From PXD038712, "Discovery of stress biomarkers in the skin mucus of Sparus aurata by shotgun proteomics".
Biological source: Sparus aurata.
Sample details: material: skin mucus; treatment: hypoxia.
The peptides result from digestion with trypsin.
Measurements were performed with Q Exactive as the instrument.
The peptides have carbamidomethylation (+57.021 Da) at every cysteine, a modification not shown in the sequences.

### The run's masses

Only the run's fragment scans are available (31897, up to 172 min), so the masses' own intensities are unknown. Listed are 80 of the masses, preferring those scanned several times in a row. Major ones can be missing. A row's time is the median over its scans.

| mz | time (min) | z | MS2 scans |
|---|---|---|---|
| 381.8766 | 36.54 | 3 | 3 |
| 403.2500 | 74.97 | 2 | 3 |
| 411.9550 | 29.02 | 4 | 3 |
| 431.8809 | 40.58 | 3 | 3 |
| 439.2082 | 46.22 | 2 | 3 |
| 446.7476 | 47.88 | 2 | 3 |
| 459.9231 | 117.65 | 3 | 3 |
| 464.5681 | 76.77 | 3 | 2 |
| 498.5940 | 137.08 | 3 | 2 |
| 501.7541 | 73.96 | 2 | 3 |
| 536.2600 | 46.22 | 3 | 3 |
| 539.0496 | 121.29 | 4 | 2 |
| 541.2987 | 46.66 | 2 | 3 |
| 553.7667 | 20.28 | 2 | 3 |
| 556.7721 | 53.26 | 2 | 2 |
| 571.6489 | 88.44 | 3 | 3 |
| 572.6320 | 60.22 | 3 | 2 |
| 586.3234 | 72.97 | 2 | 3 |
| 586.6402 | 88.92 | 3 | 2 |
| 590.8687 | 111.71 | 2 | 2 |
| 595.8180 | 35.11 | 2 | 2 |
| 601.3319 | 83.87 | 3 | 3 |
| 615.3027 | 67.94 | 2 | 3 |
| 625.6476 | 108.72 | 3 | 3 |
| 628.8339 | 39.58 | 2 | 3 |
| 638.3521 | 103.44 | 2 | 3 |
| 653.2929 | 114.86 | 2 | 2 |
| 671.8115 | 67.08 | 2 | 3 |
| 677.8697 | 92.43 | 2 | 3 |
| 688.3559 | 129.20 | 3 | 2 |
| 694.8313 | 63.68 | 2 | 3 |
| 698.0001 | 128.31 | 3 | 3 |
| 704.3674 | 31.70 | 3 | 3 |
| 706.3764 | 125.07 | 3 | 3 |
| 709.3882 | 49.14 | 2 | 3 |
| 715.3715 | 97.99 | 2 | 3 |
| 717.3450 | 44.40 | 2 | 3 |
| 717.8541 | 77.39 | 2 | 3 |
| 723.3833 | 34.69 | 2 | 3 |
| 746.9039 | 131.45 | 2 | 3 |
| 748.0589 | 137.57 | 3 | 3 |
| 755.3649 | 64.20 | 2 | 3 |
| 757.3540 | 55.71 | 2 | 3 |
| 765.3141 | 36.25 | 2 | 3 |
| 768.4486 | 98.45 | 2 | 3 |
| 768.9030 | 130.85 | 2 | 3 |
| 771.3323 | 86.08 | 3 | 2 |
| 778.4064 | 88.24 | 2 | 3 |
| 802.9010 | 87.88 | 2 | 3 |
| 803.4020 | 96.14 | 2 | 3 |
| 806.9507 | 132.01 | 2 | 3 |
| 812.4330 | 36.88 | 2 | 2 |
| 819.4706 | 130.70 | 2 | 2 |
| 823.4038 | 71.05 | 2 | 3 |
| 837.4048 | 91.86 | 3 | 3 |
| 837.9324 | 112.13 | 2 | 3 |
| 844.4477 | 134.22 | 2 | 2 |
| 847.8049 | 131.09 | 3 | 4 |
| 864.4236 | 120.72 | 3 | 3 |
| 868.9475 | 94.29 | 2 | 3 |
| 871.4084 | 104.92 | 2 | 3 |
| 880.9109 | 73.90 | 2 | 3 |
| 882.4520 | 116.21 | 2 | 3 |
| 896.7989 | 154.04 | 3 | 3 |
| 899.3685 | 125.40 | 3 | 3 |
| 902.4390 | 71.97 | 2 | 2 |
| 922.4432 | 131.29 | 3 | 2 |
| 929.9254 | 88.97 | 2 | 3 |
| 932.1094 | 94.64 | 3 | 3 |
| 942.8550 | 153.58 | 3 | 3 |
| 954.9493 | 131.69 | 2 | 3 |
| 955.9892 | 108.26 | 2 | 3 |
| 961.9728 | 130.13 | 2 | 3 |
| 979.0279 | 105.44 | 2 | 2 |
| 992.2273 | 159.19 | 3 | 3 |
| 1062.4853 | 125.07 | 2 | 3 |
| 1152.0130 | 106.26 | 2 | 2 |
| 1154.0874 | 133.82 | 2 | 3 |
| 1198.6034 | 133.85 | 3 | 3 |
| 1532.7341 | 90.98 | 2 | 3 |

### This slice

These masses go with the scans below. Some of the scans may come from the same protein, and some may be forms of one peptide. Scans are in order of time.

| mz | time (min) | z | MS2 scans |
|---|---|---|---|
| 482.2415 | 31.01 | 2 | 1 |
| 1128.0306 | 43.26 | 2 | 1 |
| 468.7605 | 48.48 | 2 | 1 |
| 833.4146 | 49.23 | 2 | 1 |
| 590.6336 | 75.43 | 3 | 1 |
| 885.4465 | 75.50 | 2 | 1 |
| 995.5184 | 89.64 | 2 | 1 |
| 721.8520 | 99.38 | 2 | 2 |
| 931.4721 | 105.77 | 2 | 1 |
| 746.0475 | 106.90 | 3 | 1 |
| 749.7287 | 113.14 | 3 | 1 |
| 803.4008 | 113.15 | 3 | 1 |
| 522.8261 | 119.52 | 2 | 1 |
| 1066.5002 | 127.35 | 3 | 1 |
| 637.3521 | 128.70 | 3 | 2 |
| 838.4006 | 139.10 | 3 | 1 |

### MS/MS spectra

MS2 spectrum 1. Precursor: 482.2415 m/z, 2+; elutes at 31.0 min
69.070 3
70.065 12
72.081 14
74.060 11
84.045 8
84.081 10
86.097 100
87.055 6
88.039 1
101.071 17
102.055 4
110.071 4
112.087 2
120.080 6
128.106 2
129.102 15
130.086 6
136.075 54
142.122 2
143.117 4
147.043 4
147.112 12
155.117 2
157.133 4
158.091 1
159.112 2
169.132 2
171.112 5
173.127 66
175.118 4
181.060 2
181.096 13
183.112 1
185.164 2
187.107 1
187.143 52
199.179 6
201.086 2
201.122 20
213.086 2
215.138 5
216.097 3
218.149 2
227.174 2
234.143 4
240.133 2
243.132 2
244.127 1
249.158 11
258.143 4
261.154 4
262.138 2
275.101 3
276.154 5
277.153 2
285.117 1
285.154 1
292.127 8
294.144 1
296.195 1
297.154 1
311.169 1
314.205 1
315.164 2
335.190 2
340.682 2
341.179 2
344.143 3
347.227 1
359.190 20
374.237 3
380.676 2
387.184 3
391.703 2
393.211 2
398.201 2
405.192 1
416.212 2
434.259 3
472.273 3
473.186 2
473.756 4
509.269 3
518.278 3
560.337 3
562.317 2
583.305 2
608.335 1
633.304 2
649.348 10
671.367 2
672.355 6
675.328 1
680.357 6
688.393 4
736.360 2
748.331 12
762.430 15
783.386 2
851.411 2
Match: YQAEIPDK
ID confidence: 99%
Competing matches: none in contention
Peak identities: y1 147.112 | y2 262.138 | y3 359.190 | y4 472.273 | y6 672.355 | b2 292.127 | y1-H2O 129.102 | y1-NH3 130.086 | y2-H2O 244.127 | y3-H2O 341.179 | y5-H2O 583.305 | y7-NH3 783.386 | y7-H2O++ 391.703 | b2-NH3 275.101 | Imm-P 70.065 | Imm-E-H2O 84.045 | Imm-K-NH3 84.081 | Imm-L/I 86.097 | Imm-D 88.039 | Imm-Q 101.071 | Imm-E 102.055 | Imm-Y 136.075

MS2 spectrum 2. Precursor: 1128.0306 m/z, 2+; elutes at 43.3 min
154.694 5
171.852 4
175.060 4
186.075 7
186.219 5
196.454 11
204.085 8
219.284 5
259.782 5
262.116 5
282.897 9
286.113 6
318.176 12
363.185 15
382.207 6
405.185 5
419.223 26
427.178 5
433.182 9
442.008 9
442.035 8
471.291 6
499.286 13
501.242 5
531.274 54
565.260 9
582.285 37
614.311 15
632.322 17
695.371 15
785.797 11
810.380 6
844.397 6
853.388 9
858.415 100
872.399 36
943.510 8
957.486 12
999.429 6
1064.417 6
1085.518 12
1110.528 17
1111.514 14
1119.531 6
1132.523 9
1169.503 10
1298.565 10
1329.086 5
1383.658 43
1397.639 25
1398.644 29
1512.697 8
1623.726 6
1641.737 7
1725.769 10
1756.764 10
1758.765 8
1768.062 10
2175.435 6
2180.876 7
Match: KAEAVDEEPAEEVPETPASEK
ID confidence: 90%
Competing matches: none in contention
Peak identities: y3 363.185 | y5 531.274 | y6 632.322 | y8 858.415 | y9 957.486 | y13 1383.658 | y14 1512.697 | y15 1641.737 | y16 1756.764 | b5 499.286 | b6 614.311 | b8 872.399 | b12 1298.565 | b13 1397.639 | b15 1623.726 | b4-H2O 382.207 | a5 471.291 | a8 844.397 | int. EEPA 427.178 | b13 iso1 1398.644

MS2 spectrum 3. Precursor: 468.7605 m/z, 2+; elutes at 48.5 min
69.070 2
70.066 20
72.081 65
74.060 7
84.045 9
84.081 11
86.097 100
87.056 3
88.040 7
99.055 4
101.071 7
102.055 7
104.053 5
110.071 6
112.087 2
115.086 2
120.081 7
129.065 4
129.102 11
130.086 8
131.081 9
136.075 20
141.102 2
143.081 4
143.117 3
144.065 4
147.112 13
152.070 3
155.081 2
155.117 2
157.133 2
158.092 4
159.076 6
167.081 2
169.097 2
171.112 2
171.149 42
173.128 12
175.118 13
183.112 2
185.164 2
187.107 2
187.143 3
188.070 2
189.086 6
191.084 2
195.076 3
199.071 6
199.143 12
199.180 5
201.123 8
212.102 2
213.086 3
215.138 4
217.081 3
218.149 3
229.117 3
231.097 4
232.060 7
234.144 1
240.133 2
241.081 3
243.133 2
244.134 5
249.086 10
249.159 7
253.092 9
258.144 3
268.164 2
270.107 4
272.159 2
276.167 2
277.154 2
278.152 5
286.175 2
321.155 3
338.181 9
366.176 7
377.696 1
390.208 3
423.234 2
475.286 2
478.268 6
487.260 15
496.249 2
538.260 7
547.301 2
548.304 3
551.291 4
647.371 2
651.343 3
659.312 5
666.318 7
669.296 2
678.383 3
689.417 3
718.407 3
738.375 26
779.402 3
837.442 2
Match: VVSLAEYR
ID confidence: 99%
Competing matches: none in contention
Peak identities: y1 175.118 | y2 338.181 | y4 538.260 | y5 651.343 | y6 738.375 | y7 837.442 | b2 199.143 | b3 286.175 | y1-NH3 158.092 | y2-NH3 321.155 | b3-H2O 268.164 | a2 171.149 | int. VS-H2O 169.097 | int. SL-CO 173.128 | int. SL-H2O 183.112 | int. VS 187.107 | int. SL 201.123 | int. SLA 272.159 | Imm-V 72.081 | Imm-E-H2O 84.045 | Imm-L/I 86.097 | Imm-E 102.055 | Imm-R-NH3 112.087 | Imm-Y 136.075

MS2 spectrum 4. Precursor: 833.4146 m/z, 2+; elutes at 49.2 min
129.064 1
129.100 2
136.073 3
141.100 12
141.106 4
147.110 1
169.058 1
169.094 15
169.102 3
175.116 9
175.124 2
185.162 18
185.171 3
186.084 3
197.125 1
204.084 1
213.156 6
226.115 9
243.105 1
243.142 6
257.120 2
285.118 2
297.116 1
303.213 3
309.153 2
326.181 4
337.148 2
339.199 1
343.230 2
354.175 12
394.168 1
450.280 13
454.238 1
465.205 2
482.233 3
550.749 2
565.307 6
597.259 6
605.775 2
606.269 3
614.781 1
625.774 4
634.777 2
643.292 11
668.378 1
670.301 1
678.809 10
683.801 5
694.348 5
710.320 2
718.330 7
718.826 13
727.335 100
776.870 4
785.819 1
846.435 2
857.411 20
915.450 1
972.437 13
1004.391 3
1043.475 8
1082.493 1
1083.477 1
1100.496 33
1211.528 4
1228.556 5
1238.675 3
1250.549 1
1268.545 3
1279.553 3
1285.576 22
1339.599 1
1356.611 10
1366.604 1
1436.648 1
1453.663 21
Match: IVPAGQGADYEDFKR
ID confidence: 99%
Competing matches: none in contention
Peak identities: y1 175.116 | y2 303.213 | y3 450.280 | y4 565.307 | y5 694.348 | y6 857.411 | y7 972.437 | y8 1043.475 | y9 1100.496 | y9++ 550.749 | y10 1228.556 | y10++ 614.781 | y11 1285.576 | y11++ 643.292 | y12 1356.611 | y12++ 678.809 | y13 1453.663 | y13++ 727.335 | y14++ 776.870 | b2 213.156 | y9-H2O 1082.493 | y9-NH3 1083.477 | y10-NH3 1211.528 | y10-H2O++ 605.775 | y10-NH3++ 606.269 | y11-NH3 1268.545 | y11-NH3++ 634.777 | y12-NH3++ 670.301 | y13-NH3 1436.648 | y13-H2O++ 718.330 | y13-NH3++ 718.826 | a2 185.162 | int. AG 129.064 | int. VP 197.125 | int. PAGQ 354.175 | int. PAGQGA 482.233 | Imm-Y 136.073

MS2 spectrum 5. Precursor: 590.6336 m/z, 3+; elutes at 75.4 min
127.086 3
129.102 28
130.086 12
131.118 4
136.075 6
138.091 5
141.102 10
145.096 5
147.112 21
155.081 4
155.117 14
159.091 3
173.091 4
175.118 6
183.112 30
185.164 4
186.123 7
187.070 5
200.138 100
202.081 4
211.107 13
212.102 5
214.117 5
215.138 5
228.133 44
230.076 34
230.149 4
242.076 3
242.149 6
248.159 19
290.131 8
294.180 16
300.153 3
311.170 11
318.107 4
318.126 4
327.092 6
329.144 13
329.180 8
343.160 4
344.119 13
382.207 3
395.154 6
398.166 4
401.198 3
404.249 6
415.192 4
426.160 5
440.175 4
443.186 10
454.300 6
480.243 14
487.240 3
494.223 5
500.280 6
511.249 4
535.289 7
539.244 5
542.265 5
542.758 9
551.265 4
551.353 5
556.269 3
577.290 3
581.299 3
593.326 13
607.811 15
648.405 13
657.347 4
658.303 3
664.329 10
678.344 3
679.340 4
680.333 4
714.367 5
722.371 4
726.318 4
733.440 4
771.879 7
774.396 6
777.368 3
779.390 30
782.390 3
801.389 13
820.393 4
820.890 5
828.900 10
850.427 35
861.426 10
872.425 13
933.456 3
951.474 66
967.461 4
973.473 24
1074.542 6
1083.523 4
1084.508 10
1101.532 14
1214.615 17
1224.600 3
Match: INDNVLQTAHEMGVTK
ID confidence: 99%
Competing matches: none in contention
Peak identities: y1 147.112 | y2 248.159 | y4 404.249 | y5 535.289 | y6 664.329 | y7 801.389 | y7++ 401.198 | y8 872.425 | y9 973.473 | y9++ 487.240 | y10 1101.532 | y10++ 551.265 | y11 1214.615 | y11++ 607.811 | y12++ 657.347 | y13++ 714.367 | y14++ 771.879 | y15++ 828.900 | b2 228.133 | b3 343.160 | b5 556.269 | y1-H2O 129.102 | y1-NH3 130.086 | y2-H2O 230.149 | y10-H2O 1083.523 | y10-NH3 1084.508 | y10-H2O++ 542.265 | y10-NH3++ 542.758 | y15-NH3++ 820.393 | b2-NH3 211.107 | b4-NH3 440.175 | b5-NH3 539.244 | a2 200.138 | int. TA-CO 145.096 | int. TA-H2O 155.081 | int. TA 173.091 | int. NV-CO 186.123 | int. ND-CO 202.081 | int. NV 214.117 | int. ND 230.076 | int. LQ 242.149 | int. DNV 329.144 | int. NDN 344.119 | int. NDNV 443.186 | y15-NH3++ iso1 820.890
Apparently also in the isolation window: NLTAGELGEFK, charge 2, m/z 589.81; its peaks: y2 294.180 | b3 329.180 | y4 480.243 | y5 593.326 | y6 722.371 | y7 779.390 | y8 850.427 | y9 951.474

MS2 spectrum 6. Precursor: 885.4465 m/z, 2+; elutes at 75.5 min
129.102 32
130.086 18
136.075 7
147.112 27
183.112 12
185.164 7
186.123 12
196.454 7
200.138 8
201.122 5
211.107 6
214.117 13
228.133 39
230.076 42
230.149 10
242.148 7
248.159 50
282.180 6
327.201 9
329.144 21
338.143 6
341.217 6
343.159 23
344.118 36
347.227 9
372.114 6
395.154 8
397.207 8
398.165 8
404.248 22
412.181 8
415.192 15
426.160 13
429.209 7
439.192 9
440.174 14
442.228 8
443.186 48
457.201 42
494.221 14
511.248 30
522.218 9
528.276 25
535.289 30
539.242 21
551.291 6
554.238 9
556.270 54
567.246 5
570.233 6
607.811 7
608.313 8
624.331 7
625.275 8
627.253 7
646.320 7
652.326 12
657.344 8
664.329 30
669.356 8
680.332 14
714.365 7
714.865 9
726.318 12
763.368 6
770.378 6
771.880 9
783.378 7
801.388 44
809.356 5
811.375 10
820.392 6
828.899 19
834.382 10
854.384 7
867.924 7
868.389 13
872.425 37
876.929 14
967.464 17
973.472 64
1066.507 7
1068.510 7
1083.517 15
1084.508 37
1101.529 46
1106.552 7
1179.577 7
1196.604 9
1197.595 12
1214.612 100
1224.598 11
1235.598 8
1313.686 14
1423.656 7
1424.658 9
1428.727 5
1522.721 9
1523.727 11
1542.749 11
The same neutral mass as scan 5, at another charge and at about the same time. Recurring here: scan 5's y9, y10, y11, y11++, y12++, y13++, y14++ and y15++.
Match: INDNVLQTAHEMGVTK
ID confidence: 99%
Competing matches: none in contention
Peak identities: y1 147.112 | y2 248.159 | y3 347.227 | y4 404.248 | y5 535.289 | y6 664.329 | y7 801.388 | y8 872.425 | y9 973.472 | y10 1101.529 | y11 1214.612 | y11++ 607.811 | y12 1313.686 | y12++ 657.344 | y13++ 714.365 | y14 1542.749 | y14++ 771.880 | y15++ 828.899 | b2 228.133 | b3 343.159 | b4 457.201 | b5 556.270 | b6 669.356 | b10 1106.552 | b11 1235.598 | b13 1423.656 | b14 1522.721 | y1-H2O 129.102 | y1-NH3 130.086 | y2-H2O 230.149 | y6-H2O 646.320 | y7-H2O 783.378 | y10-H2O 1083.517 | y10-NH3 1084.508 | y11-H2O 1196.604 | y11-NH3 1197.595 | y14-NH3++ 763.368 | y15-NH3++ 820.392 | b2-NH3 211.107 | b4-H2O 439.192 | b4-NH3 440.174 | b5-NH3 539.242 | b6-NH3 652.326 | a2 200.138 | a4 429.209 | a5 528.276 | precursor-NH3++ 876.929 | int. VT-H2O 183.112 | int. NV-CO 186.123 | int. VT 201.122 | int. NV 214.117 | int. ND 230.076 | int. LQ 242.148 | int. NVL 327.201 | int. DNV 329.144 | int. AHE 338.143 | int. VLQ 341.217 | int. NDN 344.118 | int. DNVL 442.228 | int. NDNV 443.186 | y11++ iso1 608.313 | y13++ iso1 714.865 | b13 iso1 1424.658 | b14 iso1 1523.727

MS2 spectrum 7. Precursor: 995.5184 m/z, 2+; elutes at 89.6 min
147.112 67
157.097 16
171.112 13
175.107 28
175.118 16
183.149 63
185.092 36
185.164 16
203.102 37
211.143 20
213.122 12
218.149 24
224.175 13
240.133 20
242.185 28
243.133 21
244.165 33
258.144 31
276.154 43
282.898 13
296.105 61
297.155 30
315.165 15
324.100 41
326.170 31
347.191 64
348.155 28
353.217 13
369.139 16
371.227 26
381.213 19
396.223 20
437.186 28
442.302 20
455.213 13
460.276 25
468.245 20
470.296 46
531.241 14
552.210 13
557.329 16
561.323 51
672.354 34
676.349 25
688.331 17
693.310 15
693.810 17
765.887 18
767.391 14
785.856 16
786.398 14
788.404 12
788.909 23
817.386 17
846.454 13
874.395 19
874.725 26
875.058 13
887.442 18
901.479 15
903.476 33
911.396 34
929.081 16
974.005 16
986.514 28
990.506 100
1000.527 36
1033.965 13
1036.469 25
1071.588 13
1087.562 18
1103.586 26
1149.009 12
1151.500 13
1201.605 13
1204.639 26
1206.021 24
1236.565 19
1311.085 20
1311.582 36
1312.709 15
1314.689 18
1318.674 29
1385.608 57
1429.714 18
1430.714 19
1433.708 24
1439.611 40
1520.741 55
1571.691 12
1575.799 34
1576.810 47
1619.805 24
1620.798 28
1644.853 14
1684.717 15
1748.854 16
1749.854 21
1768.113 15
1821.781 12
Match: KLEVSDNTISGGLDTLAEK
ID confidence: 99%
Competing matches: none in contention
Peak identities: y1 147.112 | y2 276.154 | y3 347.191 | y4 460.276 | y5 561.323 | y6 676.349 | y8 846.454 | y9 903.476 | y10 990.506 | y11 1103.586 | y12 1204.639 | y13 1318.674 | y14 1433.708 | y15 1520.741 | y16 1619.805 | y17 1748.854 | b2 242.185 | b3 371.227 | b4 470.296 | b5 557.329 | b6 672.354 | b7 786.398 | b8 887.442 | b9 1000.527 | b10 1087.562 | b12 1201.605 | b13 1314.689 | b14 1429.714 | b15++ 765.887 | y2-H2O 258.144 | b2-H2O 224.175 | b3-H2O 353.217 | a4 442.302 | precursor-H2O++ 986.514 | int. GL 171.112 | int. LE 243.133 | int. ISGG 315.165 | b14 iso1 1430.714 | y16 iso1 1620.798 | y17 iso1 1749.854

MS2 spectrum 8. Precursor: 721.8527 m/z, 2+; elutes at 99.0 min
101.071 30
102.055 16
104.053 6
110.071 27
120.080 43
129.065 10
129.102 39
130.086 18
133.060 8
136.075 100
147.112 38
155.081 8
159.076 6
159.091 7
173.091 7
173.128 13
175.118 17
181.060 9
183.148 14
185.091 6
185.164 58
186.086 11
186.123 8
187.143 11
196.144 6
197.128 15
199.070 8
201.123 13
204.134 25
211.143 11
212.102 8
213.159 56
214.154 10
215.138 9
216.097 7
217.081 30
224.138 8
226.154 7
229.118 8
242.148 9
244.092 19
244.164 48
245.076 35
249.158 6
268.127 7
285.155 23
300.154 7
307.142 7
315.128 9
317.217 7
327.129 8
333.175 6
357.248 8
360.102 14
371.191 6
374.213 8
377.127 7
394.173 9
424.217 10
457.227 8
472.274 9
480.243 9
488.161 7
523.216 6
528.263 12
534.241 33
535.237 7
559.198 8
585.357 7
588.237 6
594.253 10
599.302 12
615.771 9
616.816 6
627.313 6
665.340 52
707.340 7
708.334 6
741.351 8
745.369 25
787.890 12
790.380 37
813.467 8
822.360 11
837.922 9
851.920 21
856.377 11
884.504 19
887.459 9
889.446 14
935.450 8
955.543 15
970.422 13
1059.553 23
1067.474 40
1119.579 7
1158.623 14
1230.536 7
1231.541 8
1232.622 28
Match: DEDQAADIIDIPK
ID confidence: 99%
Competing matches: none in contention
Peak identities: y1 147.112 | y2 244.164 | y3 357.248 | y4 472.274 | y5 585.357 | y7 813.467 | y8 884.504 | y9 955.543 | b2 245.076 | b3 360.102 | b4 488.161 | b5 559.198 | y1-H2O 129.102 | y1-NH3 130.086 | y2-H2O 226.154 | a2 217.081 | Imm-Q 101.071 | Imm-E 102.055
Apparently also in the isolation window: VLYPNDNFFEGK, charge 2, m/z 721.85; its peaks: y2 204.134 | b2 213.159 | y3 333.175 | y4 480.243 | y5 627.313 | y6 741.351 | y7 856.377 | y8 970.422 | y9 1067.474 | y10 1230.536

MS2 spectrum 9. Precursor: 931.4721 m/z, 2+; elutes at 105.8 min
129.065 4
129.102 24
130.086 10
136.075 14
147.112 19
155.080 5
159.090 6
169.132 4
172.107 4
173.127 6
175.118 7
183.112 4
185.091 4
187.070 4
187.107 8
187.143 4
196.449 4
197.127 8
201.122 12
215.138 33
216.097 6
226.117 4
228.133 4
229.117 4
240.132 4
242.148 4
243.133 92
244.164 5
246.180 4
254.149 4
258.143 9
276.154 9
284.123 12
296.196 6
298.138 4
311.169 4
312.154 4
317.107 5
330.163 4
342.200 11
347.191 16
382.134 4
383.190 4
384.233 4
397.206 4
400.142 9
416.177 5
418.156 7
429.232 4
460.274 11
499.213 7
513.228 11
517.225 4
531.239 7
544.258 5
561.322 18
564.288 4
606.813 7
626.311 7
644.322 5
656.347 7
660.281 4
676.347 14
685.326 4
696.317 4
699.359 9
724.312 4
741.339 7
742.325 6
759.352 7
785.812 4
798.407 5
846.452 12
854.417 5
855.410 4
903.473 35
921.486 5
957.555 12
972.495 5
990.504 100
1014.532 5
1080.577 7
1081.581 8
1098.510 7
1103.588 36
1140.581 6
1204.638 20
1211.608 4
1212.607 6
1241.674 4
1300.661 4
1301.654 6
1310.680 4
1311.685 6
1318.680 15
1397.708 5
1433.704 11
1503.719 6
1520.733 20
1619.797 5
Against scan 7, this peptide measures about 128.09 Da lighter. Recurring here: scan 7's y9, y10, y11, y12, y13, y14, y15 and y16. Moved by the same mass: that scan's b3 to 243.133 (b2 here), b4 to 342.200 (b3 here), b5 to 429.232 (b4 here), b6 to 544.258 (b5 here), b8 to 759.352 (b7 here).
Match: LEVSDNTISGGLDTLAEK
ID confidence: 99%
Competing matches: none in contention
Peak identities: y1 147.112 | y2 276.154 | y3 347.191 | y4 460.274 | y5 561.322 | y6 676.347 | y8 846.452 | y9 903.473 | y10 990.504 | y11 1103.588 | y12 1204.638 | y13 1318.680 | y14 1433.704 | y15 1520.733 | y16 1619.797 | b2 243.133 | b3 342.200 | b4 429.232 | b5 544.258 | b7 759.352 | y1-H2O 129.102 | y1-NH3 130.086 | y2-H2O 258.143 | y3-NH3 330.163 | y10-H2O 972.495 | y13-H2O 1300.661 | y13-NH3 1301.654 | y15-NH3 1503.719 | b7-H2O 741.339 | b7-NH3 742.325 | b8-H2O 854.417 | b8-NH3 855.410 | a2 215.138 | int. IS-CO 173.127 | int. IS-H2O 183.112 | int. VS 187.107 | int. IS 201.122 | int. NT 216.097 | int. EV 229.117 | int. SDN 317.107 | int. VSDN 416.177 | int. SDNT 418.156
Apparently also in the isolation window: LNRLPSAGVGDMVMATVK, charge 2, m/z 930.00; its peaks: b2 228.133 | y2 246.180 | b3 384.233 | b11 1080.577 | b12 1211.608 | b13 1310.680

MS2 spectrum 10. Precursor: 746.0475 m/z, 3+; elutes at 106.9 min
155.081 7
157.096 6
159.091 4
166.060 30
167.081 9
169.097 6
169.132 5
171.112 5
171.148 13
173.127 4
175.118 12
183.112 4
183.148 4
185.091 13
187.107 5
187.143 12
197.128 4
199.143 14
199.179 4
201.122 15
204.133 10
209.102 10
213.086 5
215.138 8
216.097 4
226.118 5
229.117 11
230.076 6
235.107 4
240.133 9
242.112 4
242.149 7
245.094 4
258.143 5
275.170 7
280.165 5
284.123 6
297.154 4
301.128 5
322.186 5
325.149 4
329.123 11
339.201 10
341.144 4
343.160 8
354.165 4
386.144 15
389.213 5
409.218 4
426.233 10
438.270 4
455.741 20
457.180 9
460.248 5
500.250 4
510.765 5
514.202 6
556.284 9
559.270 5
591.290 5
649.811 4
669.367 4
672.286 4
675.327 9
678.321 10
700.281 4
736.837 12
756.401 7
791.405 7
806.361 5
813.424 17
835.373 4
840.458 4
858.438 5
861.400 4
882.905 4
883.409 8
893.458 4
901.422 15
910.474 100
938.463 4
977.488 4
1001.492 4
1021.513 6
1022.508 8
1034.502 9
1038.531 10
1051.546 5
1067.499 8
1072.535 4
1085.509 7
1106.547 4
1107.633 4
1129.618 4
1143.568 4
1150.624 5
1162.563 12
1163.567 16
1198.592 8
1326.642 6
Match: VKDESPSSAPSLQPGSLFFSR
ID confidence: 99%
Competing matches: none in contention
Peak identities: y1 175.118 | y3 409.218 | y4 556.284 | y5 669.367 | y6 756.401 | y7 813.424 | y8 910.474 | y8++ 455.741 | y9 1038.531 | b5 559.270 | b9 901.422 | b11 1085.509 | b12 1198.592 | b13 1326.642 | y9-NH3 1021.513 | y9-H2O++ 510.765 | y18-H2O++ 938.463 | b9-H2O 883.409 | b11-H2O 1067.499 | b12-NH3++ 591.290 | b20-H2O++ 1022.508 | int. GSL-H2O 240.133 | int. PGS 242.112 | int. GSL 258.143 | int. LQP 339.201 | int. PSSA 343.160 | int. PSLQ 426.233

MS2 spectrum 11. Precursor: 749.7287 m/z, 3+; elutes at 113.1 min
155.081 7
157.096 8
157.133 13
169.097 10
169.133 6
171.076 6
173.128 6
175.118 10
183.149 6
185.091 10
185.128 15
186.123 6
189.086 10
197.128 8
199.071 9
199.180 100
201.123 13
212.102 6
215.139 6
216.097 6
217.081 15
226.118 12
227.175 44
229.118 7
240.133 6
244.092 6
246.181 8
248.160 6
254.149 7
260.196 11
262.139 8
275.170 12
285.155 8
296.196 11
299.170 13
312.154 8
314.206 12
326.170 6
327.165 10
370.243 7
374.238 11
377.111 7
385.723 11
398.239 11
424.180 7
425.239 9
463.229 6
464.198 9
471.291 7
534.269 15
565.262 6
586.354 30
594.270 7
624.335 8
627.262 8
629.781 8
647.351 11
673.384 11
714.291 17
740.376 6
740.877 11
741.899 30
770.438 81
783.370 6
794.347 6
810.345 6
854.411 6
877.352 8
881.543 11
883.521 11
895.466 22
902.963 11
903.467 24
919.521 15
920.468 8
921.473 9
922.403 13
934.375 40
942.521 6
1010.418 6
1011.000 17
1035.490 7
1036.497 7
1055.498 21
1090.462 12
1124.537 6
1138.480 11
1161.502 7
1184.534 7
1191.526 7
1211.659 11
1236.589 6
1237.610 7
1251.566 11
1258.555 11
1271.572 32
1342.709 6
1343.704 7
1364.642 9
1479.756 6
Match: LLSEPVEHMAEQLPSPTQLK
ID confidence: 99%
Competing matches: none in contention
Peak identities: y2 260.196 | y5 586.354 | y6 673.384 | y7 770.438 | y7++ 385.723 | y8 883.521 | y11 1211.659 | y12 1342.709 | y13 1479.756 | y13++ 740.376 | y16++ 902.963 | y18++ 1011.000 | b2 227.175 | b3 314.206 | b11 1236.589 | b12 1364.642 | y3-H2O 370.243 | y4-H2O 471.291 | b3-H2O 296.196 | b4-H2O 425.239 | a2 199.180 | int. EPV 326.170 | int. PTQ 327.165 | int. PVEH 463.229 | int. PVEHM 594.270 | int. PSPTQL 624.335 | y16++ iso1 903.467 | y12 iso1 1343.704
Apparently also in the isolation window: IANVLYVESPAGVGYSYSDDK, charge 3, m/z 749.70; its peaks: b2 185.128 | y2 262.139 | b3 299.170 | b4 398.239 | y4 464.198 | y5 627.262 | y6 714.291 | y7 877.352 | y8 934.375 | y10 1090.462 | y11 1161.502 | y12 1258.555

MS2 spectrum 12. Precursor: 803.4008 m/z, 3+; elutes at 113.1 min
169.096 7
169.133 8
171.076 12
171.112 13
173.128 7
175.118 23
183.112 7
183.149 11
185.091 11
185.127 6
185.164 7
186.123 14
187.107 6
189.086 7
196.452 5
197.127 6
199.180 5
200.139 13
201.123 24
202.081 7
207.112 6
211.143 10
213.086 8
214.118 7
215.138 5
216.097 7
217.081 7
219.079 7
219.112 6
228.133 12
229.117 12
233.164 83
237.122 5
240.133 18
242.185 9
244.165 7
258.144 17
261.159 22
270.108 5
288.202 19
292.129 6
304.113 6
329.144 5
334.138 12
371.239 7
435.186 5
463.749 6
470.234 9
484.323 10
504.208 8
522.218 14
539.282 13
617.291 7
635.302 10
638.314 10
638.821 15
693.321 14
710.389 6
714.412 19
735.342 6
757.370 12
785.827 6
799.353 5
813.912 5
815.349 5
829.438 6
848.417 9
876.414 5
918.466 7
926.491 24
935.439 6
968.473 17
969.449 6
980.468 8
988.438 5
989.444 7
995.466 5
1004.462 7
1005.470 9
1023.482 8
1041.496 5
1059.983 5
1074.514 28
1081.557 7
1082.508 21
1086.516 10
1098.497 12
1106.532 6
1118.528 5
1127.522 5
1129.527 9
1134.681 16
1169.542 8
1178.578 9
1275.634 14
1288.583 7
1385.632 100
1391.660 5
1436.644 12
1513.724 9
Match: FISTDFALKPSDCPDTELPVR
ID confidence: 98%
Competing matches: none in contention
Peak identities: y1 175.118 | y3 371.239 | y3++ 186.123 | y4 484.323 | y6 714.412 | y7 829.438 | y8 926.491 | y8++ 463.749 | y9 1086.516 | y11 1288.583 | y12 1385.632 | y12++ 693.321 | y13 1513.724 | y13++ 757.370 | y14++ 813.912 | y17++ 980.468 | y19++ 1074.514 | b2 261.159 | a2 233.164 | int. STD 304.113 | int. DFA 334.138 | int. TDFA 435.186

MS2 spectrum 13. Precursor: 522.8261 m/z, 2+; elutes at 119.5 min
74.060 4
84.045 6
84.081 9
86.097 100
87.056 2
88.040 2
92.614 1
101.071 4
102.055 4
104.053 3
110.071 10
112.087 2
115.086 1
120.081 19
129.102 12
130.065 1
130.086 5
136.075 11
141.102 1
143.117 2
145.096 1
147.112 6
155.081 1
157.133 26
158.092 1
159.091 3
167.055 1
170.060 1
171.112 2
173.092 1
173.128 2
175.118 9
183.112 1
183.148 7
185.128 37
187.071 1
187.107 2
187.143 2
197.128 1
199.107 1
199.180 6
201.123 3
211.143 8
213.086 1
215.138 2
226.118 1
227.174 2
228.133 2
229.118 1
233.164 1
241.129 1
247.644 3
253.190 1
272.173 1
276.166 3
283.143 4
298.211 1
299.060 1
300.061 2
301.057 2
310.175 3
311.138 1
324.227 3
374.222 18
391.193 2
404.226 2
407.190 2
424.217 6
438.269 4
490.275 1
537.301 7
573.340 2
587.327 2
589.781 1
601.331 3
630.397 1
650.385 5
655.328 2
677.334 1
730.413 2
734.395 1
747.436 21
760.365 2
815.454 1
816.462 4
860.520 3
Match: ALLPLLNYK
ID confidence: 99%
Competing matches: none in contention
Peak identities: y1 147.112 | y2 310.175 | y3 424.217 | y4 537.301 | y5 650.385 | y6 747.436 | y6++ 374.222 | y7 860.520 | b2 185.128 | b3 298.211 | y1-H2O 129.102 | y1-NH3 130.086 | y3-NH3 407.190 | y6-NH3 730.413 | a2 157.133 | int. LP-CO 183.148 | int. LL-CO 199.180 | int. LP 211.143 | int. LL 227.174 | int. LN 228.133 | int. LLP 324.227 | int. LNY 391.193 | int. PLLN 438.269 | int. PLLNY 601.331 | Imm-K-NH3 84.081 | Imm-L/I 86.097 | Imm-N 87.056 | Imm-Y 136.075

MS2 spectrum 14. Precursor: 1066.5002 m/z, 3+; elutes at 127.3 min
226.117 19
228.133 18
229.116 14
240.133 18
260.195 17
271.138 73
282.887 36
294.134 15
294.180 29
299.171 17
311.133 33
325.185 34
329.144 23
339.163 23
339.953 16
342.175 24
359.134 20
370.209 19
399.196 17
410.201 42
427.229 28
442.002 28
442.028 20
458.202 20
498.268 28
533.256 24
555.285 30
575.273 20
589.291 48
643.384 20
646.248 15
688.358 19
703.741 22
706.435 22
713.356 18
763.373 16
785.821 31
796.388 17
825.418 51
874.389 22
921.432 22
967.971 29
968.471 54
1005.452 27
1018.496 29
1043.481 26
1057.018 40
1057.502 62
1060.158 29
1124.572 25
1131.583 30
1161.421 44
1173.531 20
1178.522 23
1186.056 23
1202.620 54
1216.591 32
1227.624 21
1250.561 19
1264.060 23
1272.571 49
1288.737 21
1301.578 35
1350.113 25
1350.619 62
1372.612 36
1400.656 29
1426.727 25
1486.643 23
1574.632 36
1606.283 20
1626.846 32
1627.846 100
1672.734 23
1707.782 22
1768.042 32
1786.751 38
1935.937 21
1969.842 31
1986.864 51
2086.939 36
Match: AAQAGVGVGDWVVSIDNANAEDMTHVEAQNK at M+1
ID confidence: 25%
Competing matches: AAQAGVGVGDWVVSIDN[Deamidated]ANAEDMTHVEAQNK, 5%
Peak identities, taking the likeliest candidate: y5 589.291 | y6 688.358 | y7 825.418 | y9 1057.502 | y11 1301.578 | y12 1372.612 | y13 1486.643 | y16 1786.751 | y18 1986.864 | y19++ 1043.481 | y21++ 1186.056 | y25++ 1350.113 | b3 271.138 | b4 342.175 | b5 399.196 | b6 498.268 | b7 555.285 | y18-NH3 1969.842 | precursor-H2O+++ 1060.158 | int. AGV 228.133 | int. EAQ-H2O 311.133 | int. EAQ 329.144 | int. GDW 359.134 | int. VGDW 458.202 | y25++ iso1 1350.619

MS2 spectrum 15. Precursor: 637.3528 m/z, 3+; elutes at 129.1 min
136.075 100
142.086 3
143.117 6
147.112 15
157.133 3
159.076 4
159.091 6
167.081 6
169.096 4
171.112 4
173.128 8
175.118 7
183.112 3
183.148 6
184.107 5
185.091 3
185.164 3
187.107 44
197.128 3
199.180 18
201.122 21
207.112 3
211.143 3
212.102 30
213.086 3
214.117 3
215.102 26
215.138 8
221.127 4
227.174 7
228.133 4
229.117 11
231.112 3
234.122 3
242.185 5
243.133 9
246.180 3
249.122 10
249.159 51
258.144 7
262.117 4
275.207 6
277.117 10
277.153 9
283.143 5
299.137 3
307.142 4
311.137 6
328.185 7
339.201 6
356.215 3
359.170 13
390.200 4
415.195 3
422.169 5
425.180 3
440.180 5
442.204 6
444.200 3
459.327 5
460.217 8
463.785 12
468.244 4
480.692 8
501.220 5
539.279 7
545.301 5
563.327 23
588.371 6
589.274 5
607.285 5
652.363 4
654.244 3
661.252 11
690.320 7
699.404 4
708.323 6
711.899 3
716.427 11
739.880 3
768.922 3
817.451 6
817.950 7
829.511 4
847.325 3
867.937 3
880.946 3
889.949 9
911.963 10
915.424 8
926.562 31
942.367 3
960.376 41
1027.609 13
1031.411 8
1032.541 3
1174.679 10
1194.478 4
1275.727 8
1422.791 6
Match: YLPNFTFTPLQEAIKK
ID confidence: 99%
Competing matches: none in contention
Peak identities: y1 147.112 | y2 275.207 | y4 459.327 | y5 588.371 | y6 716.427 | y7 829.511 | y8 926.562 | y8++ 463.785 | y9 1027.609 | y10 1174.679 | y11 1275.727 | y12 1422.791 | y12++ 711.899 | y13++ 768.922 | y14++ 817.451 | y14+++ 545.301 | b2 277.153 | y6-NH3 699.404 | a2 249.159 | int. PLQ 339.201 | int. PNF 359.170 | int. PNFT 460.217 | int. PLQE 468.244 | int. PLQEA 539.279 | int. PNFTF 607.285 | int. PLQEAI 652.363 | Imm-Y 136.075 | y14++ iso1 817.950

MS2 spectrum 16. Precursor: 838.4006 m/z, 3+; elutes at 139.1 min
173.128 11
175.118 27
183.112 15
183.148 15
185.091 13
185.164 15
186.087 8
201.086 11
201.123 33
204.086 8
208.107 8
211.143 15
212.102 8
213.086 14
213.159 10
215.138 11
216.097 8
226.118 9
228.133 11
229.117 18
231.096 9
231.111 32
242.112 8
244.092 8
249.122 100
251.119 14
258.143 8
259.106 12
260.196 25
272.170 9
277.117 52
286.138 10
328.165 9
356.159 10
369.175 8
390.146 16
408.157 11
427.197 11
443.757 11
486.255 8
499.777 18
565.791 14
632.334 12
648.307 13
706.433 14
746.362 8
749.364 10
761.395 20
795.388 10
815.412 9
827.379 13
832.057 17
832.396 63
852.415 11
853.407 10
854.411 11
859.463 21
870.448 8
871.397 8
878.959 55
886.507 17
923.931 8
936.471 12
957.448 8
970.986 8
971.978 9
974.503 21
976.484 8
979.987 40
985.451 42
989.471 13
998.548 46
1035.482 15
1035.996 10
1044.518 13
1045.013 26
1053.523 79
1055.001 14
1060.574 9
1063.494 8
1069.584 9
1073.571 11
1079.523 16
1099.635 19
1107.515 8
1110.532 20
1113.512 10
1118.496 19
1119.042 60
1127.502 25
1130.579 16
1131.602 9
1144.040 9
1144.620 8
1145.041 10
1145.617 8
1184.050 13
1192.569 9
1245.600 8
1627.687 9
Match: EFMFSDLRELDEDNIRNELK
ID confidence: 99%
Competing matches: none in contention
Peak identities: y2 260.196 | y7 886.507 | y7++ 443.757 | y9 1130.579 | y9++ 565.791 | y10 1245.600 | y14++ 878.959 | y15++ 936.471 | y16++ 979.987 | y17++ 1053.523 | y18++ 1119.042 | y18+++ 746.362 | y19++ 1192.569 | y19+++ 795.388 | b2 277.117 | b3 408.157 | b13 1627.687 | b18++ 1127.502 | b19++ 1184.050 | y4-NH3 486.255 | y14-NH3++ 870.448 | y16-H2O++ 970.986 | y17-H2O++ 1044.518 | y17-NH3++ 1045.013 | y18-NH3++ 1110.532 | b2-H2O 259.106 | b3-H2O 390.146 | b18-H2O++ 1118.496 | a2 249.122 | precursor-H2O+++ 832.396 | int. DL-CO 201.123 | int. NE-CO 216.097 | int. NI 228.133 | int. DL 229.117 | int. NE 244.092

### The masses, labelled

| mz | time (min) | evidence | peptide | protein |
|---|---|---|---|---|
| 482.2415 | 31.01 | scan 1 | YQAEIPDK | MTA2 |
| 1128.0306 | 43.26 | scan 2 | KAEAVDEEPAEEVPETPASEK | NOP56 |
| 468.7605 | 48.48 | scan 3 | VVSLAEYR | NOP56 |
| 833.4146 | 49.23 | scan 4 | IVPAGQGADYEDFKR | COTL1 |
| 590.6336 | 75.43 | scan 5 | INDNVLQTAHEMGVTK | GFUS |
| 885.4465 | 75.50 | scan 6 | INDNVLQTAHEMGVTK | GFUS |
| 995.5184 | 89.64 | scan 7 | KLEVSDNTISGGLDTLAEK | Acidic leucine-rich nuclear phosphoprotein 32 family member (A0A671V0R0) |
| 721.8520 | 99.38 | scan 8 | DEDQAADIIDIPK | CTNND1 |
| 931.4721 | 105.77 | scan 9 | LEVSDNTISGGLDTLAEK | Acidic leucine-rich nuclear phosphoprotein 32 family member (A0A671V0R0) |
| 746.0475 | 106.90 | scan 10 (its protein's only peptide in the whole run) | VKDESPSSAPSLQPGSLFFSR | xrcc1 (rests on one peptide) |
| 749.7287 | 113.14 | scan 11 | LLSEPVEHMAEQLPSPTQLK | plcg2 |
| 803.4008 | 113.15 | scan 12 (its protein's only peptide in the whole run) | FISTDFALKPSDCPDTELPVR | NRDC (rests on one peptide) |
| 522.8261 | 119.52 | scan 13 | ALLPLLNYK | plcg2 |
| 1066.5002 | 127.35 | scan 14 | AAQAGVGVGDWVVSIDNANAEDMTHVEAQNK at M+1 (only a guess) | PDLIM7, if the peptide is right |
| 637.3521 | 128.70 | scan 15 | YLPNFTFTPLQEAIKK | GFUS |
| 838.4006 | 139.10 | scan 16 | EFMFSDLRELDEDNIRNELK | COTL1 |

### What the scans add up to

- Scans 2 and 3: 2 peptides of Nucleolar protein 56 (NOP56, A0A671U415). These scans cover residues 272-279 and 520-540 of its 551 residues.
- Scans 4 and 16: 2 peptides of Coactosin-like protein (COTL1, A0A671UQZ4). These scans cover residues 36-50 and 111-130 of its 142 residues.
- Scans 5, 6 and 15: 2 peptides of GDP-L-fucose synthase (GFUS, A0A671VRG1). These scans cover residues 146-161 and 345-360 of its 374 residues.
- Scans 7 and 9: 2 peptides of Acidic leucine-rich nuclear phosphoprotein 32 family member (LOC115581770, A0A671V0R0). These scans cover residues 68-86 of its 278 residues.
- Scans 11 and 13: 2 peptides of 1-phosphatidylinositol 4,5-bisphosphate phosphodiesterase gamma (plcg2, A0A671USD7). These scans cover residues 167-175 and 426-445 of its 1248 residues.